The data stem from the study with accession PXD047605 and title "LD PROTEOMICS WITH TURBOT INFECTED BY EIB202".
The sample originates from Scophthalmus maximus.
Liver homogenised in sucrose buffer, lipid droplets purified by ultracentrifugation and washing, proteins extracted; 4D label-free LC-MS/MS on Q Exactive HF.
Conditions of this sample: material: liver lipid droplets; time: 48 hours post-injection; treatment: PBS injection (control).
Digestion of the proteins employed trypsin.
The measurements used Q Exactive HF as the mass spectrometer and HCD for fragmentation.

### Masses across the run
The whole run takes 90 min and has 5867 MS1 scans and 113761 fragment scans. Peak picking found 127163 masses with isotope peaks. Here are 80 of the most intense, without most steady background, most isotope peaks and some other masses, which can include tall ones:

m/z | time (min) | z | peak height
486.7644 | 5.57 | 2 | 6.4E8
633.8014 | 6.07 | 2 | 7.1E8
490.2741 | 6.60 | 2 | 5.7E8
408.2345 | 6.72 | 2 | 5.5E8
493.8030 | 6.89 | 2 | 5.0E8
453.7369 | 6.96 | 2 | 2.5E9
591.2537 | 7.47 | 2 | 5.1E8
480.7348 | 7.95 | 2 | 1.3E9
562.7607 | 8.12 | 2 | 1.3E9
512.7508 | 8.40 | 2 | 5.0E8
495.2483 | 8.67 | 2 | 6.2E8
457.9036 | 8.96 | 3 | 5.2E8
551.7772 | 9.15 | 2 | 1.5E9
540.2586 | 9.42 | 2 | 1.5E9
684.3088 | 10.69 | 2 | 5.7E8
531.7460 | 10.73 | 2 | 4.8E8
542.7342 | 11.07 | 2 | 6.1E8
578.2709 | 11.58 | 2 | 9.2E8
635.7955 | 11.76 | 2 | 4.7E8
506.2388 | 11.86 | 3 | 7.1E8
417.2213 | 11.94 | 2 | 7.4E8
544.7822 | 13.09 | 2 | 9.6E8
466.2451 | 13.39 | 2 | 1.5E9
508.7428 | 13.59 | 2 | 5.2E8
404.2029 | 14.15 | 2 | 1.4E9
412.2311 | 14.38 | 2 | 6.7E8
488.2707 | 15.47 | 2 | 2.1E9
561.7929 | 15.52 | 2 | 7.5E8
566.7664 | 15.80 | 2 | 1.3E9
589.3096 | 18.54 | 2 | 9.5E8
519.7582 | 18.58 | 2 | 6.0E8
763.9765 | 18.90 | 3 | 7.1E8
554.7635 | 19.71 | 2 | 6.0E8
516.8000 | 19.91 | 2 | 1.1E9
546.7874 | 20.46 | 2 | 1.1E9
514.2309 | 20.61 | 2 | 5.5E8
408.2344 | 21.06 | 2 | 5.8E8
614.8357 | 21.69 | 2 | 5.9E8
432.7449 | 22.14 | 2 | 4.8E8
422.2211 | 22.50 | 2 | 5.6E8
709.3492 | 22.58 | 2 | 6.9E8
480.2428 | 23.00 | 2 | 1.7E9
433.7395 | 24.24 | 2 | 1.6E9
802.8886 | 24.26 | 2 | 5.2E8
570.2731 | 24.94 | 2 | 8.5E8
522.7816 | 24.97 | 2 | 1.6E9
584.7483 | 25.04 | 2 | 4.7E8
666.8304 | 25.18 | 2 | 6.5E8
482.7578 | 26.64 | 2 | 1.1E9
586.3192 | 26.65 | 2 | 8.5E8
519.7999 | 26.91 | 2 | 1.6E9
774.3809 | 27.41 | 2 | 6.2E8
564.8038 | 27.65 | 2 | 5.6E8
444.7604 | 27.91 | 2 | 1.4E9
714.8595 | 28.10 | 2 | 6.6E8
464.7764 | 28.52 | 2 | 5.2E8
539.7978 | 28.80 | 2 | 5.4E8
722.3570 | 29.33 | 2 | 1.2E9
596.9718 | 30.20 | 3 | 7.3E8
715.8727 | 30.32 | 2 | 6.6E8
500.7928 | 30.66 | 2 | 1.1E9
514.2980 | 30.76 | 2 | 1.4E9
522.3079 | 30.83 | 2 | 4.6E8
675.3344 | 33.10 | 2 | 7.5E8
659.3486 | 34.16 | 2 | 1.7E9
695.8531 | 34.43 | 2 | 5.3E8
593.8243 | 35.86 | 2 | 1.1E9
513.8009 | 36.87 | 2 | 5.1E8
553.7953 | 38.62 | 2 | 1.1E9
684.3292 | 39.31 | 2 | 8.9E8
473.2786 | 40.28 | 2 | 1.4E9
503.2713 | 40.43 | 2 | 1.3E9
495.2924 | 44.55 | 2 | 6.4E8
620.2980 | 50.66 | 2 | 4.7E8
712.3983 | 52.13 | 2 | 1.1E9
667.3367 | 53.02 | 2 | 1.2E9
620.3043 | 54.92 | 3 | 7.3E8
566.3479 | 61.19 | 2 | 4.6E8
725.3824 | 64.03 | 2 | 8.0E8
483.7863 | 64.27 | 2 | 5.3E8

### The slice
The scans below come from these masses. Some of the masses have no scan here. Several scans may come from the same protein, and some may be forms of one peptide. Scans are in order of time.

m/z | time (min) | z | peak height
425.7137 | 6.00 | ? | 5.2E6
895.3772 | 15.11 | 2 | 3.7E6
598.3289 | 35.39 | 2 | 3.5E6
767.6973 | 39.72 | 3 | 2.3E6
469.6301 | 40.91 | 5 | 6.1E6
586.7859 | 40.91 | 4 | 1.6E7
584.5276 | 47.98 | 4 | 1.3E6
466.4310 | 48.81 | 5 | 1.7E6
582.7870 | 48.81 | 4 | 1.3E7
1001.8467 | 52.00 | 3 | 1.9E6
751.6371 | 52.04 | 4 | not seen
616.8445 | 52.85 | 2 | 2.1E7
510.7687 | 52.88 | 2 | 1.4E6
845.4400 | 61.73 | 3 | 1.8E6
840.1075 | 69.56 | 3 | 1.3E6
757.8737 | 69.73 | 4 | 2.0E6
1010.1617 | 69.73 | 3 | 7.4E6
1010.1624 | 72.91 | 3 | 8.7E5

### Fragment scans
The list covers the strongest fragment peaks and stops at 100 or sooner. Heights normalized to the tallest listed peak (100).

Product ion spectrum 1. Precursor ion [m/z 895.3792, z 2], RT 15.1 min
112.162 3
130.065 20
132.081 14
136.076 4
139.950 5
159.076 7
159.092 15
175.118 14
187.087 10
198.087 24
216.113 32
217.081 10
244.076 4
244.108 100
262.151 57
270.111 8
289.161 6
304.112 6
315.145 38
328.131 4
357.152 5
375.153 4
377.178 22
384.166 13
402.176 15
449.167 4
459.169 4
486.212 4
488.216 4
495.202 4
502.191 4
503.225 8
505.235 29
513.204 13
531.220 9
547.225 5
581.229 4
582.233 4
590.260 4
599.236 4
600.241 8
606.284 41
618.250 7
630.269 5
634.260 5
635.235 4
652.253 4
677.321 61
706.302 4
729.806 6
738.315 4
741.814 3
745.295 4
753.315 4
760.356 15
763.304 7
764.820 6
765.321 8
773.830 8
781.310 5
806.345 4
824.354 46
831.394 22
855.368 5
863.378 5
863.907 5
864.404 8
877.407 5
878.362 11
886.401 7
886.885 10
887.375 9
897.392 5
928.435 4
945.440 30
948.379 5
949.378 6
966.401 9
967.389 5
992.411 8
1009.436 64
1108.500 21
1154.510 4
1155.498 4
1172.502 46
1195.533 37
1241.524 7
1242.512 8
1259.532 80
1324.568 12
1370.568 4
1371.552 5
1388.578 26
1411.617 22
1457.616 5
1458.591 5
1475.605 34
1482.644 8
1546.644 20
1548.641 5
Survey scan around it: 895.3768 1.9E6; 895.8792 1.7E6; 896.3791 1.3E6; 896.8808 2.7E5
Candidate: GWASESYNAM[+15.9949]ATQDSR 0.99
Fragment annotation:
  175.118 y1
  262.151 y2
  377.178 y3
  505.235 y4
  606.284 y5
  677.321 y6
  824.354 y7
  1009.436 y9
  1172.502 y10
  1259.532 y11
  630.269 y11(2+)
  1388.578 y12
  1475.605 y13
  1546.644 y14
  773.830 y14(2+)
  244.108 b2
  315.145 b3
  402.176 b4
  531.220 b5
  618.250 b6
  781.310 b7
  966.401 b9
  760.356 y7-64
  806.345 y7-18
  831.394 y8-64
  878.362 y8-17
  945.440 y9-64
  992.411 y9-17
  1108.500 y10-64
  1195.533 y11-64
  1241.524 y11-18
  1242.512 y11-17
  1324.568 y12-64
  1370.568 y12-18
  1371.552 y12-17
  1411.617 y13-64
  1458.591 y13-17
  1482.644 y14-64
  764.820 y14-18(2+)
  384.166 b4-18
  513.204 b5-18
  600.241 b6-18
  763.304 b7-18
  948.379 b9-18
  216.113 a2
  503.225 a5
  590.260 a6
  753.315 a7
  863.378 parent-64(2+)
  159.076 internal AS
  217.081 internal SE
  304.112 internal SES
  375.153 internal ASES
  136.076 imm(Y)
  159.092 imm(W)
  765.321 y14-18(2+) 13C

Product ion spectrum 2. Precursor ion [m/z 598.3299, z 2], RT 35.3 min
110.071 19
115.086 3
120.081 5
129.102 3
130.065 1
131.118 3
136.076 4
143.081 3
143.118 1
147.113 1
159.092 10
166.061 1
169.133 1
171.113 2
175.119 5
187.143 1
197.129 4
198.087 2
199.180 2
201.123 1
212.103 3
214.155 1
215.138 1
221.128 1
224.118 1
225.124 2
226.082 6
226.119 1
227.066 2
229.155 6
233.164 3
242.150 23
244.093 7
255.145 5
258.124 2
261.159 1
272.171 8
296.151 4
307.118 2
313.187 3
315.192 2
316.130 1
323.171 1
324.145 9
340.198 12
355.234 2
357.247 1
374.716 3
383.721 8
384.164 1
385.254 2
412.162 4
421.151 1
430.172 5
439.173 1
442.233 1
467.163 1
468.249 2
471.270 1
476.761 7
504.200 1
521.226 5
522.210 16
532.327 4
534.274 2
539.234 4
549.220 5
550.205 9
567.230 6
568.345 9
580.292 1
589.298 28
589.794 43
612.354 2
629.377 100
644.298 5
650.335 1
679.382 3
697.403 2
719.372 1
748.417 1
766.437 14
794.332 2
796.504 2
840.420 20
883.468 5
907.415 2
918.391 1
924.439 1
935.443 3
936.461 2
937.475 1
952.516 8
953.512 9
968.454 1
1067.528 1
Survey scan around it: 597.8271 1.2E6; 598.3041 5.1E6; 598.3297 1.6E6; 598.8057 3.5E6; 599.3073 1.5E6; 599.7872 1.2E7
Candidate: AAVAWEPNKPL 0.60
Fragment annotation:
  229.155 y2
  357.247 y3
  568.345 y5
  883.468 y7
  442.233 y7(2+)
  143.081 b2
  242.150 b3
  313.187 b4
  679.382 y6-18
  937.475 y8-17
  115.086 a2
  214.155 a3
  159.092 imm(W)

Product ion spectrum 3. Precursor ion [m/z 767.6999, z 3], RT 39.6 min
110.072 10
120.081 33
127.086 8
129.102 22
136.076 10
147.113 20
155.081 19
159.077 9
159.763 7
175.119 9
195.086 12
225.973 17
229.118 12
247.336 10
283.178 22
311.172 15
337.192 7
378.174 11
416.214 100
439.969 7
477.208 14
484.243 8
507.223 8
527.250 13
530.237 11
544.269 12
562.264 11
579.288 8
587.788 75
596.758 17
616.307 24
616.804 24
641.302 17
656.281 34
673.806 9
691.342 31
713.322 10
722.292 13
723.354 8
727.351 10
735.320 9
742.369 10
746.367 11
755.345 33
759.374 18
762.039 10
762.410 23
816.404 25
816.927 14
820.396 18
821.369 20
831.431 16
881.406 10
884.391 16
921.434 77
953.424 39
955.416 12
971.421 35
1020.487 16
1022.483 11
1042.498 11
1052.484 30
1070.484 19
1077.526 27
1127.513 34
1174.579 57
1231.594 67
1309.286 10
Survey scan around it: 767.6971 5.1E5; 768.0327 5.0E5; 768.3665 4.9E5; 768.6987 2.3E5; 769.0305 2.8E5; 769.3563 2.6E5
Candidate: GHEGAGFVESVGPGVTEFQPGDK 0.99
Fragment annotation:
  147.113 y1
  416.214 y4
  544.269 y5
  691.342 y6
  820.396 y7
  921.434 y8
  1020.487 y9
  1077.526 y10
  1174.579 y11
  587.788 y11(2+)
  1231.594 y12
  616.307 y12(2+)
  195.086 b2
  656.281 b7
  755.345 b8
  378.174 b8(2+)
  884.391 b9
  971.421 b10
  1070.484 b11
  1127.513 b12
  641.302 b14(2+)
  129.102 y1-18
  527.250 y5-17
  579.288 y11-17(2+)
  953.424 b10-18
  477.208 b10-18(2+)
  1052.484 b11-18
  727.351 a8
  1042.498 a11
  127.086 internal GP-28
  155.081 internal GP
  229.118 internal VE
  311.172 internal VGPG
  484.243 internal PGVTE
  110.072 imm(H)
  120.081 imm(F)
  616.804 y12(2+) 13C

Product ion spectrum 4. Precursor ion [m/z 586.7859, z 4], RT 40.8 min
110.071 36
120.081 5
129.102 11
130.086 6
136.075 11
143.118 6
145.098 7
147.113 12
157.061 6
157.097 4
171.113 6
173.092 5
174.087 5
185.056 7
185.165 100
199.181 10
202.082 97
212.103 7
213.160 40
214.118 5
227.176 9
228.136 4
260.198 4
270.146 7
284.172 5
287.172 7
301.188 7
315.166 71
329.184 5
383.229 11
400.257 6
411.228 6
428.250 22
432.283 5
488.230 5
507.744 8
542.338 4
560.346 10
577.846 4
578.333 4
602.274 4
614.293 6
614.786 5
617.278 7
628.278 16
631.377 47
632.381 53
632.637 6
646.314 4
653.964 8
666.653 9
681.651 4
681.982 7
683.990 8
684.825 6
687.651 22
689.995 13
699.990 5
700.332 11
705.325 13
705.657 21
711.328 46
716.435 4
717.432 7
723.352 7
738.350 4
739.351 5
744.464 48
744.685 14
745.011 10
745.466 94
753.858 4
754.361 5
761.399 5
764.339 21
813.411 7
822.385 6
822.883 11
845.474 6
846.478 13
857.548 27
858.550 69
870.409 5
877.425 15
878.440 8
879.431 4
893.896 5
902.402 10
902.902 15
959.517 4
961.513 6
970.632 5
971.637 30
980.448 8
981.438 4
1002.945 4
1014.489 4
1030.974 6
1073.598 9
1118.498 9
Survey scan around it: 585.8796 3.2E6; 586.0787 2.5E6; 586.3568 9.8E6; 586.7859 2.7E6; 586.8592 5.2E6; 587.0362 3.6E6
Candidate: IVATGVC[+57.0215]HTDLYHLFEGM[+15.9949]HK 0.99
Fragment annotation:
  147.113 y1
  284.172 y2
  488.230 y4
  617.278 y5
  764.339 y6
  877.425 y7
  1014.489 y8
  507.744 y8(2+)
  753.858 y12(2+)
  822.385 y13(2+)
  902.402 y14(2+)
  980.448 y16(2+)
  653.964 y16(3+)
  711.328 y18(3+)
  213.160 b2
  1030.974 b18(2+)
  687.651 b18(3+)
  129.102 y1-18
  130.086 y1-17
  893.896 y14-17(2+)
  185.165 a2
  329.184 internal VATG
  110.071 imm(H)
  120.081 imm(F)
  136.075 imm(Y)
  754.361 y12(2+) 13C
  822.883 y13(2+) 13C
  902.902 y14(2+) 13C
Looks chimeric with: SNLLIAQATLK/2 at m/z 586.36, with b2 202.082, y2 260.198, b3 315.166, b4 428.250, y4 432.283, y6 631.377, y7 744.464, y8 857.548, y9 970.632

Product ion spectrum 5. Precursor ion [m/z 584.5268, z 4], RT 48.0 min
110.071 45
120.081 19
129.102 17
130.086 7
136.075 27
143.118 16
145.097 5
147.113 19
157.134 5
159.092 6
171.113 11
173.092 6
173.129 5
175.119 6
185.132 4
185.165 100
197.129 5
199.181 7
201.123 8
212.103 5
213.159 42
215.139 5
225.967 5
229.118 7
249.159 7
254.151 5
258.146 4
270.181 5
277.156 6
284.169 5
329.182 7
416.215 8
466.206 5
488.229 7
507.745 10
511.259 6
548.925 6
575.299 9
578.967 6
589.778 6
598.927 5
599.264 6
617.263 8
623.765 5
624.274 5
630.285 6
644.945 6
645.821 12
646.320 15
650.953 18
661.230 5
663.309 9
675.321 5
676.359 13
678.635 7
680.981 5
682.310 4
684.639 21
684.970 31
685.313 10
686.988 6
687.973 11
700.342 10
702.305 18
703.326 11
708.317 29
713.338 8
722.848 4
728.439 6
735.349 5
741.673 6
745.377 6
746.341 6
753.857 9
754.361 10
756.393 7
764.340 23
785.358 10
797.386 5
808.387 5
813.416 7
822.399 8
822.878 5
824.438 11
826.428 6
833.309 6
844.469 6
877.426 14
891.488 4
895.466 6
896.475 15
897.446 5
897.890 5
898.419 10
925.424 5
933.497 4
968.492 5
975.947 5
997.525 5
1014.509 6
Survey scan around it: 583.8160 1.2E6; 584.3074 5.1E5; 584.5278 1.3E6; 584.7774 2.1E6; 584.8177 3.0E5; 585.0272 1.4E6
Against scan 4, the neutral mass is about 9.04 Da lighter. Shared peaks include scan 4's y2, y4, y5, y6, y7, y8(2+), y12(2+) and y13(2+). Shifted by that mass, divided by the ion's charge: that scan's b18(3+) to 684.639, y14(2+) to 897.890, y16(3+) to 650.953, y18(3+) to 708.317.
Candidate: IVATGVC[+47.9847]HTDLYHLFEGM[+15.9949]HK 0.85
Fragment annotation:
  147.113 y1
  284.169 y2
  488.229 y4
  617.263 y5
  764.340 y6
  877.426 y7
  507.745 y8(2+)
  645.821 y10(2+)
  703.326 y11(2+)
  753.857 y12(2+)
  822.399 y13(2+)
  897.890 y14(2+)
  598.927 y14(3+)
  650.953 y16(3+)
  708.317 y18(3+)
  213.159 b2
  684.639 b18(3+)
  129.102 y1-18
  130.086 y1-17
  599.264 y5-18
  700.342 y6-64
  746.341 y6-18
  185.165 a2
  143.118 internal VA-28
  145.097 internal AT-28
  171.113 internal VA
  173.092 internal AT
  201.123 internal DL-28
  229.118 internal DL
  249.159 internal LY-28
  258.146 internal TGV
  277.156 internal LY
  329.182 internal VATG
  110.071 imm(H)
  120.081 imm(F)
  136.075 imm(Y)
  646.320 y10(2+) 13C
  684.970 b18(3+) 13C
  754.361 y12(2+) 13C

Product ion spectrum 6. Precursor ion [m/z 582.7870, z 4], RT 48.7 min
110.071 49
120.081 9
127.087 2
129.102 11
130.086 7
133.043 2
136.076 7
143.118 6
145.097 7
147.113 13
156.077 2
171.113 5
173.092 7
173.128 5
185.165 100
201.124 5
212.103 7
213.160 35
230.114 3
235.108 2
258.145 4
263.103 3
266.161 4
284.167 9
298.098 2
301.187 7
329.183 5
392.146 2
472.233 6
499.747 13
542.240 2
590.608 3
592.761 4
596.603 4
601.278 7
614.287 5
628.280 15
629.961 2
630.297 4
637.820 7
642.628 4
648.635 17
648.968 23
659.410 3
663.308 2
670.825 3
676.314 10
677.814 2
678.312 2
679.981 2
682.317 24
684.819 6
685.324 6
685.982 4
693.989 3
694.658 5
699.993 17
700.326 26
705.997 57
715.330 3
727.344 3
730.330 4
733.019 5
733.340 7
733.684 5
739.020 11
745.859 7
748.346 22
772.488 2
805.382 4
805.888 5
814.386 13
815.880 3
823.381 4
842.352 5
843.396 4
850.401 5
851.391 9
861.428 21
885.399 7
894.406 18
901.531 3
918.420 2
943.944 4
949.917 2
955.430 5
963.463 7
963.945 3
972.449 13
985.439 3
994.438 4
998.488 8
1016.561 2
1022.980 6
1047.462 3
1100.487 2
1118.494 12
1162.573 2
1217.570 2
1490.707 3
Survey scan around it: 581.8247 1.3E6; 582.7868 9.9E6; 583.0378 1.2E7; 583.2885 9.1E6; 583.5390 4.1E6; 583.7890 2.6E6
Against scan 4, this peptide measures about 16.00 Da lighter. Recurring here: that scan's b2 and y1. Shifted by that mass, divided by the ion's charge: scan 4's b18(2+) to 1022.980, y4 to 472.233, y5 to 601.278, y6 to 748.346, y7 to 861.428.
Candidate: IVATGVC[+57.0215]HTDLYHLFEGMHK 0.99
Fragment annotation:
  147.113 y1
  472.233 y4
  601.278 y5
  748.346 y6
  861.428 y7
  998.488 y8
  499.747 y8(2+)
  637.820 y10(2+)
  1490.707 y12
  745.859 y12(2+)
  814.386 y13(2+)
  894.406 y14(2+)
  596.603 y14(3+)
  943.944 y15(2+)
  972.449 y16(2+)
  648.635 y16(3+)
  705.997 y18(3+)
  739.020 y19(3+)
  213.160 b2
  1022.980 b18(2+)
  129.102 y1-18
  130.086 y1-17
  266.161 y2-18
  730.330 y6-18
  805.382 y13-18(2+)
  885.399 y14-18(2+)
  185.165 a2
  143.118 internal VA-28
  145.097 internal AT-28
  171.113 internal VA
  173.092 internal AT
  212.103 internal ATG-18
  230.114 internal ATG
  258.145 internal TGV
  298.098 internal C[+57.0215]H
  329.183 internal VATG
  110.071 imm(H)
  120.081 imm(F)
  133.043 imm(C(cam))
  136.076 imm(Y)
  648.968 y16(3+) 13C
  805.888 y13-18(2+) 13C

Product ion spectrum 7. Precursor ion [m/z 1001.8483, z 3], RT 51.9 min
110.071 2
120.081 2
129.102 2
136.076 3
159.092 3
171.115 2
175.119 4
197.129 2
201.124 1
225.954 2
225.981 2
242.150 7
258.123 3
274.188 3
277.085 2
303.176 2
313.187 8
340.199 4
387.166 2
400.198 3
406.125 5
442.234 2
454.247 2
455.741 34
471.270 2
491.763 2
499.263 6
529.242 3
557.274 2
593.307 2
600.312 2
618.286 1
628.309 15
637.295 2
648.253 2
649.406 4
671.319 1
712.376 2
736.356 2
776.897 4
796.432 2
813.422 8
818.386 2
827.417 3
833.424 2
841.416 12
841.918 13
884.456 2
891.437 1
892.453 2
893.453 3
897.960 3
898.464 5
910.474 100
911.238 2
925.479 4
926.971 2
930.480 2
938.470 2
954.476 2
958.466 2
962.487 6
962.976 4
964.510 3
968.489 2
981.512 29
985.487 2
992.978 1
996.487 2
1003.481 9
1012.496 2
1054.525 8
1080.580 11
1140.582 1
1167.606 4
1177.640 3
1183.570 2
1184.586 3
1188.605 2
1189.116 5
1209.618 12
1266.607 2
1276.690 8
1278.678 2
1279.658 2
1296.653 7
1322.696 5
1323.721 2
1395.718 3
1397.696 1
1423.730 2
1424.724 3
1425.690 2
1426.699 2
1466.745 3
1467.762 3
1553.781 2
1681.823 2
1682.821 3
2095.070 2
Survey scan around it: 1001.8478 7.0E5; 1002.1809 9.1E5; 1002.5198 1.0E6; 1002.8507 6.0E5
Candidate: AAVAWEPNKPLVM[+15.9949]EEIEVAPPQANEVR 0.99
Fragment annotation:
  175.119 y1
  274.188 y2
  813.422 y7
  910.474 y8
  455.741 y8(2+)
  981.512 y9
  1080.580 y10
  1209.618 y11
  1322.696 y12
  1188.605 y21(2+)
  1466.745 y26(2+)
  242.150 b3
  313.187 b4
  499.263 b5
  628.309 b6
  1177.640 b11
  1423.730 b13
  712.376 b13(2+)
  776.897 b14(2+)
  1681.823 b15
  841.416 b15(2+)
  897.960 b16(2+)
  962.487 b17(2+)
  893.453 y8-17
  471.270 a5
  600.312 a6
  171.115 internal AV
  258.123 internal AW
  277.085 internal M[+15.9949]E
  340.199 internal PNK
  387.166 internal AWE
  406.125 internal M[+15.9949]EE
  637.295 internal PPQANE
  649.406 internal PNKPLV
  159.092 imm(W)
  841.918 b15(2+) 13C
  898.464 b16(2+) 13C
  1189.116 y21(2+) 13C
  1424.724 b13 13C
  1682.821 b15 13C

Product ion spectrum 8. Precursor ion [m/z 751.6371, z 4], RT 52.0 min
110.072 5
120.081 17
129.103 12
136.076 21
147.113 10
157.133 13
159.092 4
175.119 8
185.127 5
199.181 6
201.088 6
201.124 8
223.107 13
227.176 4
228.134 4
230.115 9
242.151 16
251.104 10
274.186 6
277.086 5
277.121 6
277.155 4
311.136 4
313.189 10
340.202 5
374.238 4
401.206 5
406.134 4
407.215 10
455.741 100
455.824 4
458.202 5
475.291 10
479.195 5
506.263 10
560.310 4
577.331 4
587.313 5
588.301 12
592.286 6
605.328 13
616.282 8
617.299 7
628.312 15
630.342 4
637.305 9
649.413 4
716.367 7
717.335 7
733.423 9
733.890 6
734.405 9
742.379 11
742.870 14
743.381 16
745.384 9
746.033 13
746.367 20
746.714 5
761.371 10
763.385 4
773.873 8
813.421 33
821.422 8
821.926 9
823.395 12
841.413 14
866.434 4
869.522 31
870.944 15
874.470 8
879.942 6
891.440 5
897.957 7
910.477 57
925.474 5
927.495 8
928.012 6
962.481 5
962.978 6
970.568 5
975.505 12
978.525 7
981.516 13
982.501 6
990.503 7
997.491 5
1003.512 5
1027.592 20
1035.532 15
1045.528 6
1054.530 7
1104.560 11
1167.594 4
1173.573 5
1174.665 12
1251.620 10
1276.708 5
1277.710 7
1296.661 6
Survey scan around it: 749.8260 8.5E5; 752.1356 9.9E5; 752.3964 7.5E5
Same neutral mass as scan 7, in a different charge state and at about the same time. Recurring here: scan 7's b16(2+), b17(2+), y1, y2, y7, y8, y8(2+) and y9.
Candidate: AAVAWEPNKPLVM[+15.9949]EEIEVAPPQANEVR 0.99
Fragment annotation:
  175.119 y1
  274.186 y2
  588.301 y5
  716.367 y6
  813.421 y7
  407.215 y7(2+)
  910.477 y8
  455.741 y8(2+)
  981.516 y9
  242.151 b3
  313.189 b4
  628.312 b6
  1276.708 b12
  841.413 b15(2+)
  897.957 b16(2+)
  962.481 b17(2+)
  630.342 b12-17(2+)
  1003.512 b18-17(2+)
  159.092 imm(W)
  962.978 b17(2+) 13C
  1277.710 b12 13C

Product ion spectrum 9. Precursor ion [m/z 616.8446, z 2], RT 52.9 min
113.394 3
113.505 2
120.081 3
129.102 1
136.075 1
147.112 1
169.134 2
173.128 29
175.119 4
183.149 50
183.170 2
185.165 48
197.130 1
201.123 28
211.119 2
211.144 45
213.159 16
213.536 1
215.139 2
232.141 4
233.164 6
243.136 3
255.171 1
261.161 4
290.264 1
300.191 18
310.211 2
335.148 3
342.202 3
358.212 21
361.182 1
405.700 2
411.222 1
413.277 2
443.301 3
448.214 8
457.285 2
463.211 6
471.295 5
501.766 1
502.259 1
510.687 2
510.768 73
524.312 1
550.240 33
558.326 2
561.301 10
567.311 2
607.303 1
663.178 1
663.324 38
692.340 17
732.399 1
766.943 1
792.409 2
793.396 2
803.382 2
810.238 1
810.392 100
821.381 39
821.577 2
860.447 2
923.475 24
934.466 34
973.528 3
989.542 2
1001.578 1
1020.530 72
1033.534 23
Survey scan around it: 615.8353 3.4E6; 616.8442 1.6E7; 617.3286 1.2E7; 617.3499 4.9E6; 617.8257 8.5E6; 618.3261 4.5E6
Candidate: VIPLFISQC[+57.0215]R 0.99
Fragment annotation:
  175.119 y1
  335.148 y2
  463.211 y3
  550.240 y4
  663.324 y5
  810.392 y6
  405.700 y6(2+)
  923.475 y7
  1020.530 y8
  510.768 y8(2+)
  567.311 y9(2+)
  213.159 b2
  310.211 b3
  501.766 y8-18(2+)
  502.259 y8-17(2+)
  185.165 a2
  173.128 internal IS-28
  183.149 internal IP-28
  201.123 internal IS
  211.144 internal IP
  233.164 internal LF-28
  261.161 internal LF
  358.212 internal PLF
  471.295 internal IPLF
  558.326 internal PLFIS
  120.081 imm(F)

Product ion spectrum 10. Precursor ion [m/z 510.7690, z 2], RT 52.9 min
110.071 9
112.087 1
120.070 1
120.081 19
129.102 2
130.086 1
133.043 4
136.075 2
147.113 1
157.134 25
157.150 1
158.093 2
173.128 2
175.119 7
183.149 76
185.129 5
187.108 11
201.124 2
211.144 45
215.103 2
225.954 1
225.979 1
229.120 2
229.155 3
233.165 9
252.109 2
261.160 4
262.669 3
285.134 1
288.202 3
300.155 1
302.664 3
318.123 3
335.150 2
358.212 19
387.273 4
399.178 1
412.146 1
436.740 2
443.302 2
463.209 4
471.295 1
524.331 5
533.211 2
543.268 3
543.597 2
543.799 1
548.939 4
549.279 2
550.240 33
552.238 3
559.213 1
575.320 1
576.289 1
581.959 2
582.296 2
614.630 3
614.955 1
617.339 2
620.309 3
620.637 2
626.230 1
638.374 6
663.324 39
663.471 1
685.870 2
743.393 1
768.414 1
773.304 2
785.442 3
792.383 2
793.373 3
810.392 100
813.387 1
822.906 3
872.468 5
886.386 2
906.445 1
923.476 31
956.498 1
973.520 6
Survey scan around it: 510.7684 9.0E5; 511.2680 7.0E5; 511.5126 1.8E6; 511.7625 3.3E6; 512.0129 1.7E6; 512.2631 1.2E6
Against scan 9, this peptide measures about 212.15 Da lighter. Shared peaks include scan 9's y1, y2, y3, y4, y5, y6 and y7.
Candidate: PLFISQC[+57.0215]R 0.99
Fragment annotation:
  175.119 y1
  335.150 y2
  463.209 y3
  550.240 y4
  663.324 y5
  810.392 y6
  923.476 y7
  211.144 b2
  358.212 b3
  471.295 b4
  158.093 y1-17
  318.123 y2-17
  533.211 y4-17
  792.383 y6-18
  793.373 y6-17
  906.445 y7-17
  183.149 a2
  443.302 a4
  173.128 internal IS-28
  201.124 internal IS
  233.165 internal LF-28
  261.160 internal LF
  112.087 imm(R-17)
  120.081 imm(F)
  133.043 imm(C(cam))

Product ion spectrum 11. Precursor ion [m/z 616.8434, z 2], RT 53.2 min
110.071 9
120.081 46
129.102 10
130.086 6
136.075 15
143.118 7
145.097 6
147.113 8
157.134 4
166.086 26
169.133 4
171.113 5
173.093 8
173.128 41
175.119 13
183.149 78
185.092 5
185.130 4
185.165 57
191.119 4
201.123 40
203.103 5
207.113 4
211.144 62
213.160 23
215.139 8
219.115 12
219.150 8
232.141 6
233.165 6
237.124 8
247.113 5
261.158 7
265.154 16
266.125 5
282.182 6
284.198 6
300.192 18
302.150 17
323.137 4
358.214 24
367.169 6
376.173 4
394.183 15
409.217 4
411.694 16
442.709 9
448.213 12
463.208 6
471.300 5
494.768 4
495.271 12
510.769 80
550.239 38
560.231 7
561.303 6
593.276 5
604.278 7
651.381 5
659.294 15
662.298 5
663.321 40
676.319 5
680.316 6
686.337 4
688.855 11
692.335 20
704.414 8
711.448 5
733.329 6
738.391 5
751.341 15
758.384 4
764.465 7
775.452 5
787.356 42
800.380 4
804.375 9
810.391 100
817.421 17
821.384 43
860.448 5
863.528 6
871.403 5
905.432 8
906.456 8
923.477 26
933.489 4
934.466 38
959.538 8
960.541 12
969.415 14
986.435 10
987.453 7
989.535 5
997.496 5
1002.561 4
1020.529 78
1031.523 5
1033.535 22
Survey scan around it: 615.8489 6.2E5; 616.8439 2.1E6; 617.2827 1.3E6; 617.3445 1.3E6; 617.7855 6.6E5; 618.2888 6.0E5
Same precursor as scan 9 and at about the same time. Recurring here: scan 9's y1, y3, y4, y5, y6, y7, y8 and y8(2+).
Candidate: VIPLFISQC[+57.0215]R 0.99
Fragment annotation:
  175.119 y1
  463.208 y3
  550.239 y4
  663.321 y5
  810.391 y6
  923.477 y7
  1020.529 y8
  510.769 y8(2+)
  213.160 b2
  906.456 y7-17
  185.165 a2
  358.214 internal PLF
  471.300 internal IPLF
  120.081 imm(F)

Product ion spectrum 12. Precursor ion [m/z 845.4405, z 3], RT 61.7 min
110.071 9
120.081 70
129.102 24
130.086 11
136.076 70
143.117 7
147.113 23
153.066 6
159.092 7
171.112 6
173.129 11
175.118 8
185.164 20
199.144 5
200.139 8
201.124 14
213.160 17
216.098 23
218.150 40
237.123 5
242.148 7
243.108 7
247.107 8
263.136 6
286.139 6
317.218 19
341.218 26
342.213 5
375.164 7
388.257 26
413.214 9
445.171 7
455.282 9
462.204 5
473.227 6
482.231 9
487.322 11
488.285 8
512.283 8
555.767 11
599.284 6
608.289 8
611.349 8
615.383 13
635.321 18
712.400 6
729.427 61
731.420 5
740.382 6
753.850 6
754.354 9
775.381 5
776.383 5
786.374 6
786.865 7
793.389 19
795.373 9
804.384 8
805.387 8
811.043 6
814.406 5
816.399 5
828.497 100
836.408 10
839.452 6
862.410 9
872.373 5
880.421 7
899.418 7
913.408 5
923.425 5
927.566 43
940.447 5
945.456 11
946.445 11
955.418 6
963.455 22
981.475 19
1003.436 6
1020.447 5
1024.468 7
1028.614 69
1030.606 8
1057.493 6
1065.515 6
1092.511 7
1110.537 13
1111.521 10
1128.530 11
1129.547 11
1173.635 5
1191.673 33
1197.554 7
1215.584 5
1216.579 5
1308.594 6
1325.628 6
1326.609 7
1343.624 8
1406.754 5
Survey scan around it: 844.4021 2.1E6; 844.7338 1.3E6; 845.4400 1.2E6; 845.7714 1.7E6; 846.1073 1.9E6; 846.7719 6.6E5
Candidate: VLQFM[+15.9949]GTSTFSQYTVVNQVAVAK 0.99
Fragment annotation:
  147.113 y1
  218.150 y2
  317.218 y3
  388.257 y4
  487.322 y5
  615.383 y6
  729.427 y7
  828.497 y8
  927.566 y9
  1028.614 y10
  1191.673 y11
  1406.754 y13
  213.160 b2
  341.218 b3
  488.285 b4
  635.321 b5
  793.389 b7
  880.421 b8
  981.475 b9
  1128.530 b10
  1215.584 b11
  1343.624 b12
  129.102 y1-18
  130.086 y1-17
  200.139 y2-18
  201.124 y2-17
  712.400 y7-17
  775.381 b7-18
  862.410 b8-18
  963.455 b9-18
  1110.537 b10-18
  1111.521 b10-17
  1197.554 b11-18
  1325.628 b12-18
  1326.609 b12-17
  185.164 a2
  143.117 internal VA-28
  171.112 internal VA
  199.144 internal VV
  216.098 internal SQ
  242.148 internal LQ
  243.108 internal NQ
  413.214 internal NQVA
  120.081 imm(F)
  136.076 imm(Y)
  1216.579 b11 13C

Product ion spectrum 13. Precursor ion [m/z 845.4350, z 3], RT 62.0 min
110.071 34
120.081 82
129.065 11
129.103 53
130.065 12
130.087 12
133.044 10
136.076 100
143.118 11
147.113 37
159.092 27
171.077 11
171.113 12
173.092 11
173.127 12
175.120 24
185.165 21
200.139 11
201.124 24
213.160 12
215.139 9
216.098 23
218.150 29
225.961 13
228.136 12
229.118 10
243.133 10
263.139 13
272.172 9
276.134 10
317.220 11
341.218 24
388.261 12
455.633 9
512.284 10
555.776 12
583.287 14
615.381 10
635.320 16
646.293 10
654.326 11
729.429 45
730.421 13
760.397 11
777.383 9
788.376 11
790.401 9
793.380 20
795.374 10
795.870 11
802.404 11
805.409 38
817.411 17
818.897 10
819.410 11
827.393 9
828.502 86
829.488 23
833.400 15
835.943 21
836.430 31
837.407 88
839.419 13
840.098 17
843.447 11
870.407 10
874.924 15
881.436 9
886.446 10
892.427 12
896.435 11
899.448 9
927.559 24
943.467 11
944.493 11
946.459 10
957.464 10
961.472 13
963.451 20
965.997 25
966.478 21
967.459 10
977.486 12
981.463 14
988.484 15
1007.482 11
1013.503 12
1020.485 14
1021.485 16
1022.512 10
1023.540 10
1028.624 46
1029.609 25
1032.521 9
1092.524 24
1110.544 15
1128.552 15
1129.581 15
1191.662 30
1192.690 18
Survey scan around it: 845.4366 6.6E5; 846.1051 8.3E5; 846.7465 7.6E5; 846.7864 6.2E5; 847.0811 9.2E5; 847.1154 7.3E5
The same precursor as scan 12 and at about the same time. Shared peaks include scan 12's y3, y4, y6, y7, y8, y9, y10 and y11.
Candidate: VLQFM[+15.9949]GTSTFSQYTVVNQVAVAK 0.99
Fragment annotation:
  147.113 y1
  218.150 y2
  317.220 y3
  388.261 y4
  615.381 y6
  729.429 y7
  828.502 y8
  927.559 y9
  1028.624 y10
  1191.662 y11
  213.160 b2
  341.218 b3
  635.320 b5
  793.380 b7
  981.463 b9
  1128.552 b10
  129.103 y1-18
  130.087 y1-17
  200.139 y2-18
  201.124 y2-17
  963.451 b9-18
  1110.544 b10-18
  185.165 a2
  839.419 parent-18(3+)
  120.081 imm(F)
  136.076 imm(Y)

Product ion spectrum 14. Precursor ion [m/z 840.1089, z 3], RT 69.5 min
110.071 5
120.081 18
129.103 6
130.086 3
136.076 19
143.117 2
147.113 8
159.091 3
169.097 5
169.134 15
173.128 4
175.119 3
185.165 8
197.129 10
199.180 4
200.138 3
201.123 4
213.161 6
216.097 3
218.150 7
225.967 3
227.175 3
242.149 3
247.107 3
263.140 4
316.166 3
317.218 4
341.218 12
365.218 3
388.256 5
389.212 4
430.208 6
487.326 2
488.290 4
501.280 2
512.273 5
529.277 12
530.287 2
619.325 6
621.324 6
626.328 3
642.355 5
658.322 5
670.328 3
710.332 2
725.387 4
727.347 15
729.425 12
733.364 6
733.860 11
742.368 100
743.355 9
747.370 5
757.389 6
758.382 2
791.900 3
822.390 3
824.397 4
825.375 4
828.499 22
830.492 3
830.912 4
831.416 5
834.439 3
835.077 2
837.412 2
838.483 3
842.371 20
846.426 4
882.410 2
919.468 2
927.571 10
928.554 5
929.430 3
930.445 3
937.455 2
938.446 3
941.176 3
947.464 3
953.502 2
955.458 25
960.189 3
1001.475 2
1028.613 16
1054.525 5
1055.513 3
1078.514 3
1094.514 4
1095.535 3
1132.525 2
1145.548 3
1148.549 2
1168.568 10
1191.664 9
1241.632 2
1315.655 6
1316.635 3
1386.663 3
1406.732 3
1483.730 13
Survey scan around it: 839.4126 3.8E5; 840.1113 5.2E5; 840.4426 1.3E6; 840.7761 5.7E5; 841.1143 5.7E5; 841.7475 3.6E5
Against scan 13, this peptide measures about 15.98 Da lighter. Recurring here: that scan's y2, y3, y4, y7, y8, y9, y10 and y11.
Candidate: VLQFMGTSTFSQYTVVNQVAVAK 0.99
Fragment annotation:
  147.113 y1
  218.150 y2
  317.218 y3
  388.256 y4
  487.326 y5
  729.425 y7
  365.218 y7(2+)
  828.499 y8
  927.571 y9
  1028.613 y10
  1191.664 y11
  213.161 b2
  341.218 b3
  488.290 b4
  619.325 b5
  129.103 y1-18
  130.086 y1-17
  200.138 y2-18
  201.123 y2-17
  846.426 b8-18
  947.464 b9-18
  1095.535 b10-17
  185.165 a2
  834.439 parent-17(3+)
  242.149 internal AVA
  120.081 imm(F)
  136.076 imm(Y)

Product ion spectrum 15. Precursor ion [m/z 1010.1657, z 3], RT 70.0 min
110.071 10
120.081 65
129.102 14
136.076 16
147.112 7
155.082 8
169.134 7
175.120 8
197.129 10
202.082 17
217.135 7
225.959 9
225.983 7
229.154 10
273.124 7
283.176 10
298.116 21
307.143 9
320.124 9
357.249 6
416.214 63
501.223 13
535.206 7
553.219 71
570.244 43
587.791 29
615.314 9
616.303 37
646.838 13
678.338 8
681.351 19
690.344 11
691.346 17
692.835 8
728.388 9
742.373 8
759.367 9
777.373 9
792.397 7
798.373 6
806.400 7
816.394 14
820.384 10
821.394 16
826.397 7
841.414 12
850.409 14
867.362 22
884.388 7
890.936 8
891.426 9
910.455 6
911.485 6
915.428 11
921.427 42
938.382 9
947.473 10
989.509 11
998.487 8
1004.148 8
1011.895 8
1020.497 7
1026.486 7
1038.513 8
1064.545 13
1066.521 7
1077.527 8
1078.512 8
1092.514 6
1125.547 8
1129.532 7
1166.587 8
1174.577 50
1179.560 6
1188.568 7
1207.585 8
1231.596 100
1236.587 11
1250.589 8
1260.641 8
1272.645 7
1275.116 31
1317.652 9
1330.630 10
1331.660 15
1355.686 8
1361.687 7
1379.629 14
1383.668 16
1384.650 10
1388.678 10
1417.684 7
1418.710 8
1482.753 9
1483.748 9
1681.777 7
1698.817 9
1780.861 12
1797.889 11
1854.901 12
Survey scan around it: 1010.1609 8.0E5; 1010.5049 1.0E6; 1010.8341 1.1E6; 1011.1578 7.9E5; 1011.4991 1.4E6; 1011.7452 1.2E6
Against scan 3, the neutral mass is about 727.40 Da heavier. The peaks in common include that scan's y7, y8, y9, y10, y11, y11(2+), y12 and y12(2+). Shifted by that mass: scan 3's b7 to 1383.668 (b14 here), b8 to 1482.753 (b15 here), b10 to 1698.817 (b17 here), b11 to 1797.889 (b18 here), b12 to 1854.901 (b19 here).
Candidate: DGFPVVLGHEGAGFVESVGPGVTEFQPGDK 0.99
Fragment annotation:
  147.112 y1
  416.214 y4
  691.346 y6
  820.384 y7
  921.427 y8
  1020.497 y9
  1077.527 y10
  1174.577 y11
  587.791 y11(2+)
  1231.596 y12
  616.303 y12(2+)
  1417.684 y14
  1207.585 y24(2+)
  320.124 b3
  615.314 b6
  728.388 b7
  1179.560 b12
  1236.587 b13
  1383.668 b14
  1482.753 b15
  806.400 b16(2+)
  1698.817 b17
  1797.889 b18
  1854.901 b19
  129.102 y1-18
  1004.148 parent-18(3+)
  155.082 internal GP
  169.134 internal PV-28
  197.129 internal PV
  110.071 imm(H)
  120.081 imm(F)
  1483.748 b15 13C

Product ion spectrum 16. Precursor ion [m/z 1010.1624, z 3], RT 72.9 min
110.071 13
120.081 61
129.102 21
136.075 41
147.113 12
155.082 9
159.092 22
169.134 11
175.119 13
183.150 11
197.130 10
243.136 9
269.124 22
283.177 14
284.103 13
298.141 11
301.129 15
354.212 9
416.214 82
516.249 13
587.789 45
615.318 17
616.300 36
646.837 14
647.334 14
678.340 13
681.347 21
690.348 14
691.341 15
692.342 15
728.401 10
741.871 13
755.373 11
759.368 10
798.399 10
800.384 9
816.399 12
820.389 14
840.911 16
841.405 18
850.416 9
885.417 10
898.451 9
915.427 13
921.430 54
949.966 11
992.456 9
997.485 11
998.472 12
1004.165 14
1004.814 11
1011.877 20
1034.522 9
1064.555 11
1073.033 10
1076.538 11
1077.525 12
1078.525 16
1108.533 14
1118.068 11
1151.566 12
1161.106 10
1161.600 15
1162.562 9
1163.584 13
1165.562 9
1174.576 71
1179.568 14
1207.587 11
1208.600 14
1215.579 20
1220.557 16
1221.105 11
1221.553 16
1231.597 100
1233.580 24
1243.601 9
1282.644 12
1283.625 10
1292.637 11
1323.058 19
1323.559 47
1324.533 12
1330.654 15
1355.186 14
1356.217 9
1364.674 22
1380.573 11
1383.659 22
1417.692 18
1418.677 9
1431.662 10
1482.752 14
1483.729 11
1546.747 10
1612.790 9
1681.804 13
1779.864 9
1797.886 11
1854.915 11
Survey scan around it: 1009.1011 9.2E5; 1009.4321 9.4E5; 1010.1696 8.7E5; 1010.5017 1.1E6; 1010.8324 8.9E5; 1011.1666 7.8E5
Same precursor as scan 15, but 3 min later. The peaks in common include that scan's y8, y10, y11, y11(2+), y12, y12(2+), y14 and y24(2+).
Candidate: DGFPVVLGHEGAGFVESVGPGVTEFQPGDK 0.99
Fragment annotation:
  147.113 y1
  416.214 y4
  691.341 y6
  820.389 y7
  921.430 y8
  1077.525 y10
  1174.576 y11
  587.789 y11(2+)
  1231.597 y12
  616.300 y12(2+)
  1330.654 y13
  1417.692 y14
  1546.747 y15
  1207.587 y24(2+)
  1355.186 y27(2+)
  516.249 b5
  615.318 b6
  728.401 b7
  1108.533 b11
  1179.568 b12
  1383.659 b14
  692.342 b14(2+)
  1482.752 b15
  741.871 b15(2+)
  1797.886 b18
  1854.915 b19
  129.102 y1-18
  840.911 b17-18(2+)
  1779.864 b18-18
  1004.165 parent-18(3+)
  155.082 internal GP
  169.134 internal PV-28
  197.130 internal PV
  110.071 imm(H)
  120.081 imm(F)
  841.405 b17-18(2+) 13C
  1078.525 y10 13C

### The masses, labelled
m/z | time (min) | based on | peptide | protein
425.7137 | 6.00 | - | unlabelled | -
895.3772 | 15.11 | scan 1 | GWASESYNAM[+15.9949]ATQDSR | S-(hydroxymethyl)glutathione dehydrogenase (A0A2U9CJW7)
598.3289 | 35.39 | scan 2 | AAVAWEPNKPL (uncertain) | S-(hydroxymethyl)glutathione dehydrogenase (A0A2U9CJW7), if the peptide is right
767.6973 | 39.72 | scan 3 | GHEGAGFVESVGPGVTEFQPGDK | S-(hydroxymethyl)glutathione dehydrogenase (A0A2U9CJW7)
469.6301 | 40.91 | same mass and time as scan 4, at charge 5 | IVATGVC[+57.0215]HTDLYHLFEGM[+15.9949]HK | S-(hydroxymethyl)glutathione dehydrogenase (A0A2U9CJW7)
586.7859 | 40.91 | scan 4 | IVATGVC[+57.0215]HTDLYHLFEGM[+15.9949]HK | S-(hydroxymethyl)glutathione dehydrogenase (A0A2U9CJW7)
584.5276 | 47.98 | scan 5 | IVATGVC[+47.9847]HTDLYHLFEGM[+15.9949]HK | S-(hydroxymethyl)glutathione dehydrogenase (A0A2U9CJW7)
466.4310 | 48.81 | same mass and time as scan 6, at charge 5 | IVATGVC[+57.0215]HTDLYHLFEGMHK | S-(hydroxymethyl)glutathione dehydrogenase (A0A2U9CJW7)
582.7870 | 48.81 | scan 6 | IVATGVC[+57.0215]HTDLYHLFEGMHK | S-(hydroxymethyl)glutathione dehydrogenase (A0A2U9CJW7)
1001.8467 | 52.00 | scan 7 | AAVAWEPNKPLVM[+15.9949]EEIEVAPPQANEVR | S-(hydroxymethyl)glutathione dehydrogenase (A0A2U9CJW7)
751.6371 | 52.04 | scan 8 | AAVAWEPNKPLVM[+15.9949]EEIEVAPPQANEVR | S-(hydroxymethyl)glutathione dehydrogenase (A0A2U9CJW7)
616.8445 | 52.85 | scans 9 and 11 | VIPLFISQC[+57.0215]R | S-(hydroxymethyl)glutathione dehydrogenase (A0A2U9CJW7)
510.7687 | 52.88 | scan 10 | PLFISQC[+57.0215]R | S-(hydroxymethyl)glutathione dehydrogenase (A0A2U9CJW7)
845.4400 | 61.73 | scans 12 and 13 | VLQFM[+15.9949]GTSTFSQYTVVNQVAVAK | S-(hydroxymethyl)glutathione dehydrogenase (A0A2U9CJW7)
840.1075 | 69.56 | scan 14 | VLQFMGTSTFSQYTVVNQVAVAK | S-(hydroxymethyl)glutathione dehydrogenase (A0A2U9CJW7)
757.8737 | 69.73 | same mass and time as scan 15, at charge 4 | DGFPVVLGHEGAGFVESVGPGVTEFQPGDK | S-(hydroxymethyl)glutathione dehydrogenase (A0A2U9CJW7)
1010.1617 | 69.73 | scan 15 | DGFPVVLGHEGAGFVESVGPGVTEFQPGDK | S-(hydroxymethyl)glutathione dehydrogenase (A0A2U9CJW7)
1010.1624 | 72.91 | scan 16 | DGFPVVLGHEGAGFVESVGPGVTEFQPGDK | S-(hydroxymethyl)glutathione dehydrogenase (A0A2U9CJW7)

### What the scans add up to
- Scans 1, 3, 4, 5, 6, 7, 8, 9, 10, 11, 12, 13, 14, 15 and 16: 8 peptides of S-(hydroxymethyl)glutathione dehydrogenase (SMAX5B_003413, A0A2U9CJW7). These scans cover residues 538-564, 567-626, 642-657 and 665-687 of its 1448 residues. Scan 2 may belong here too.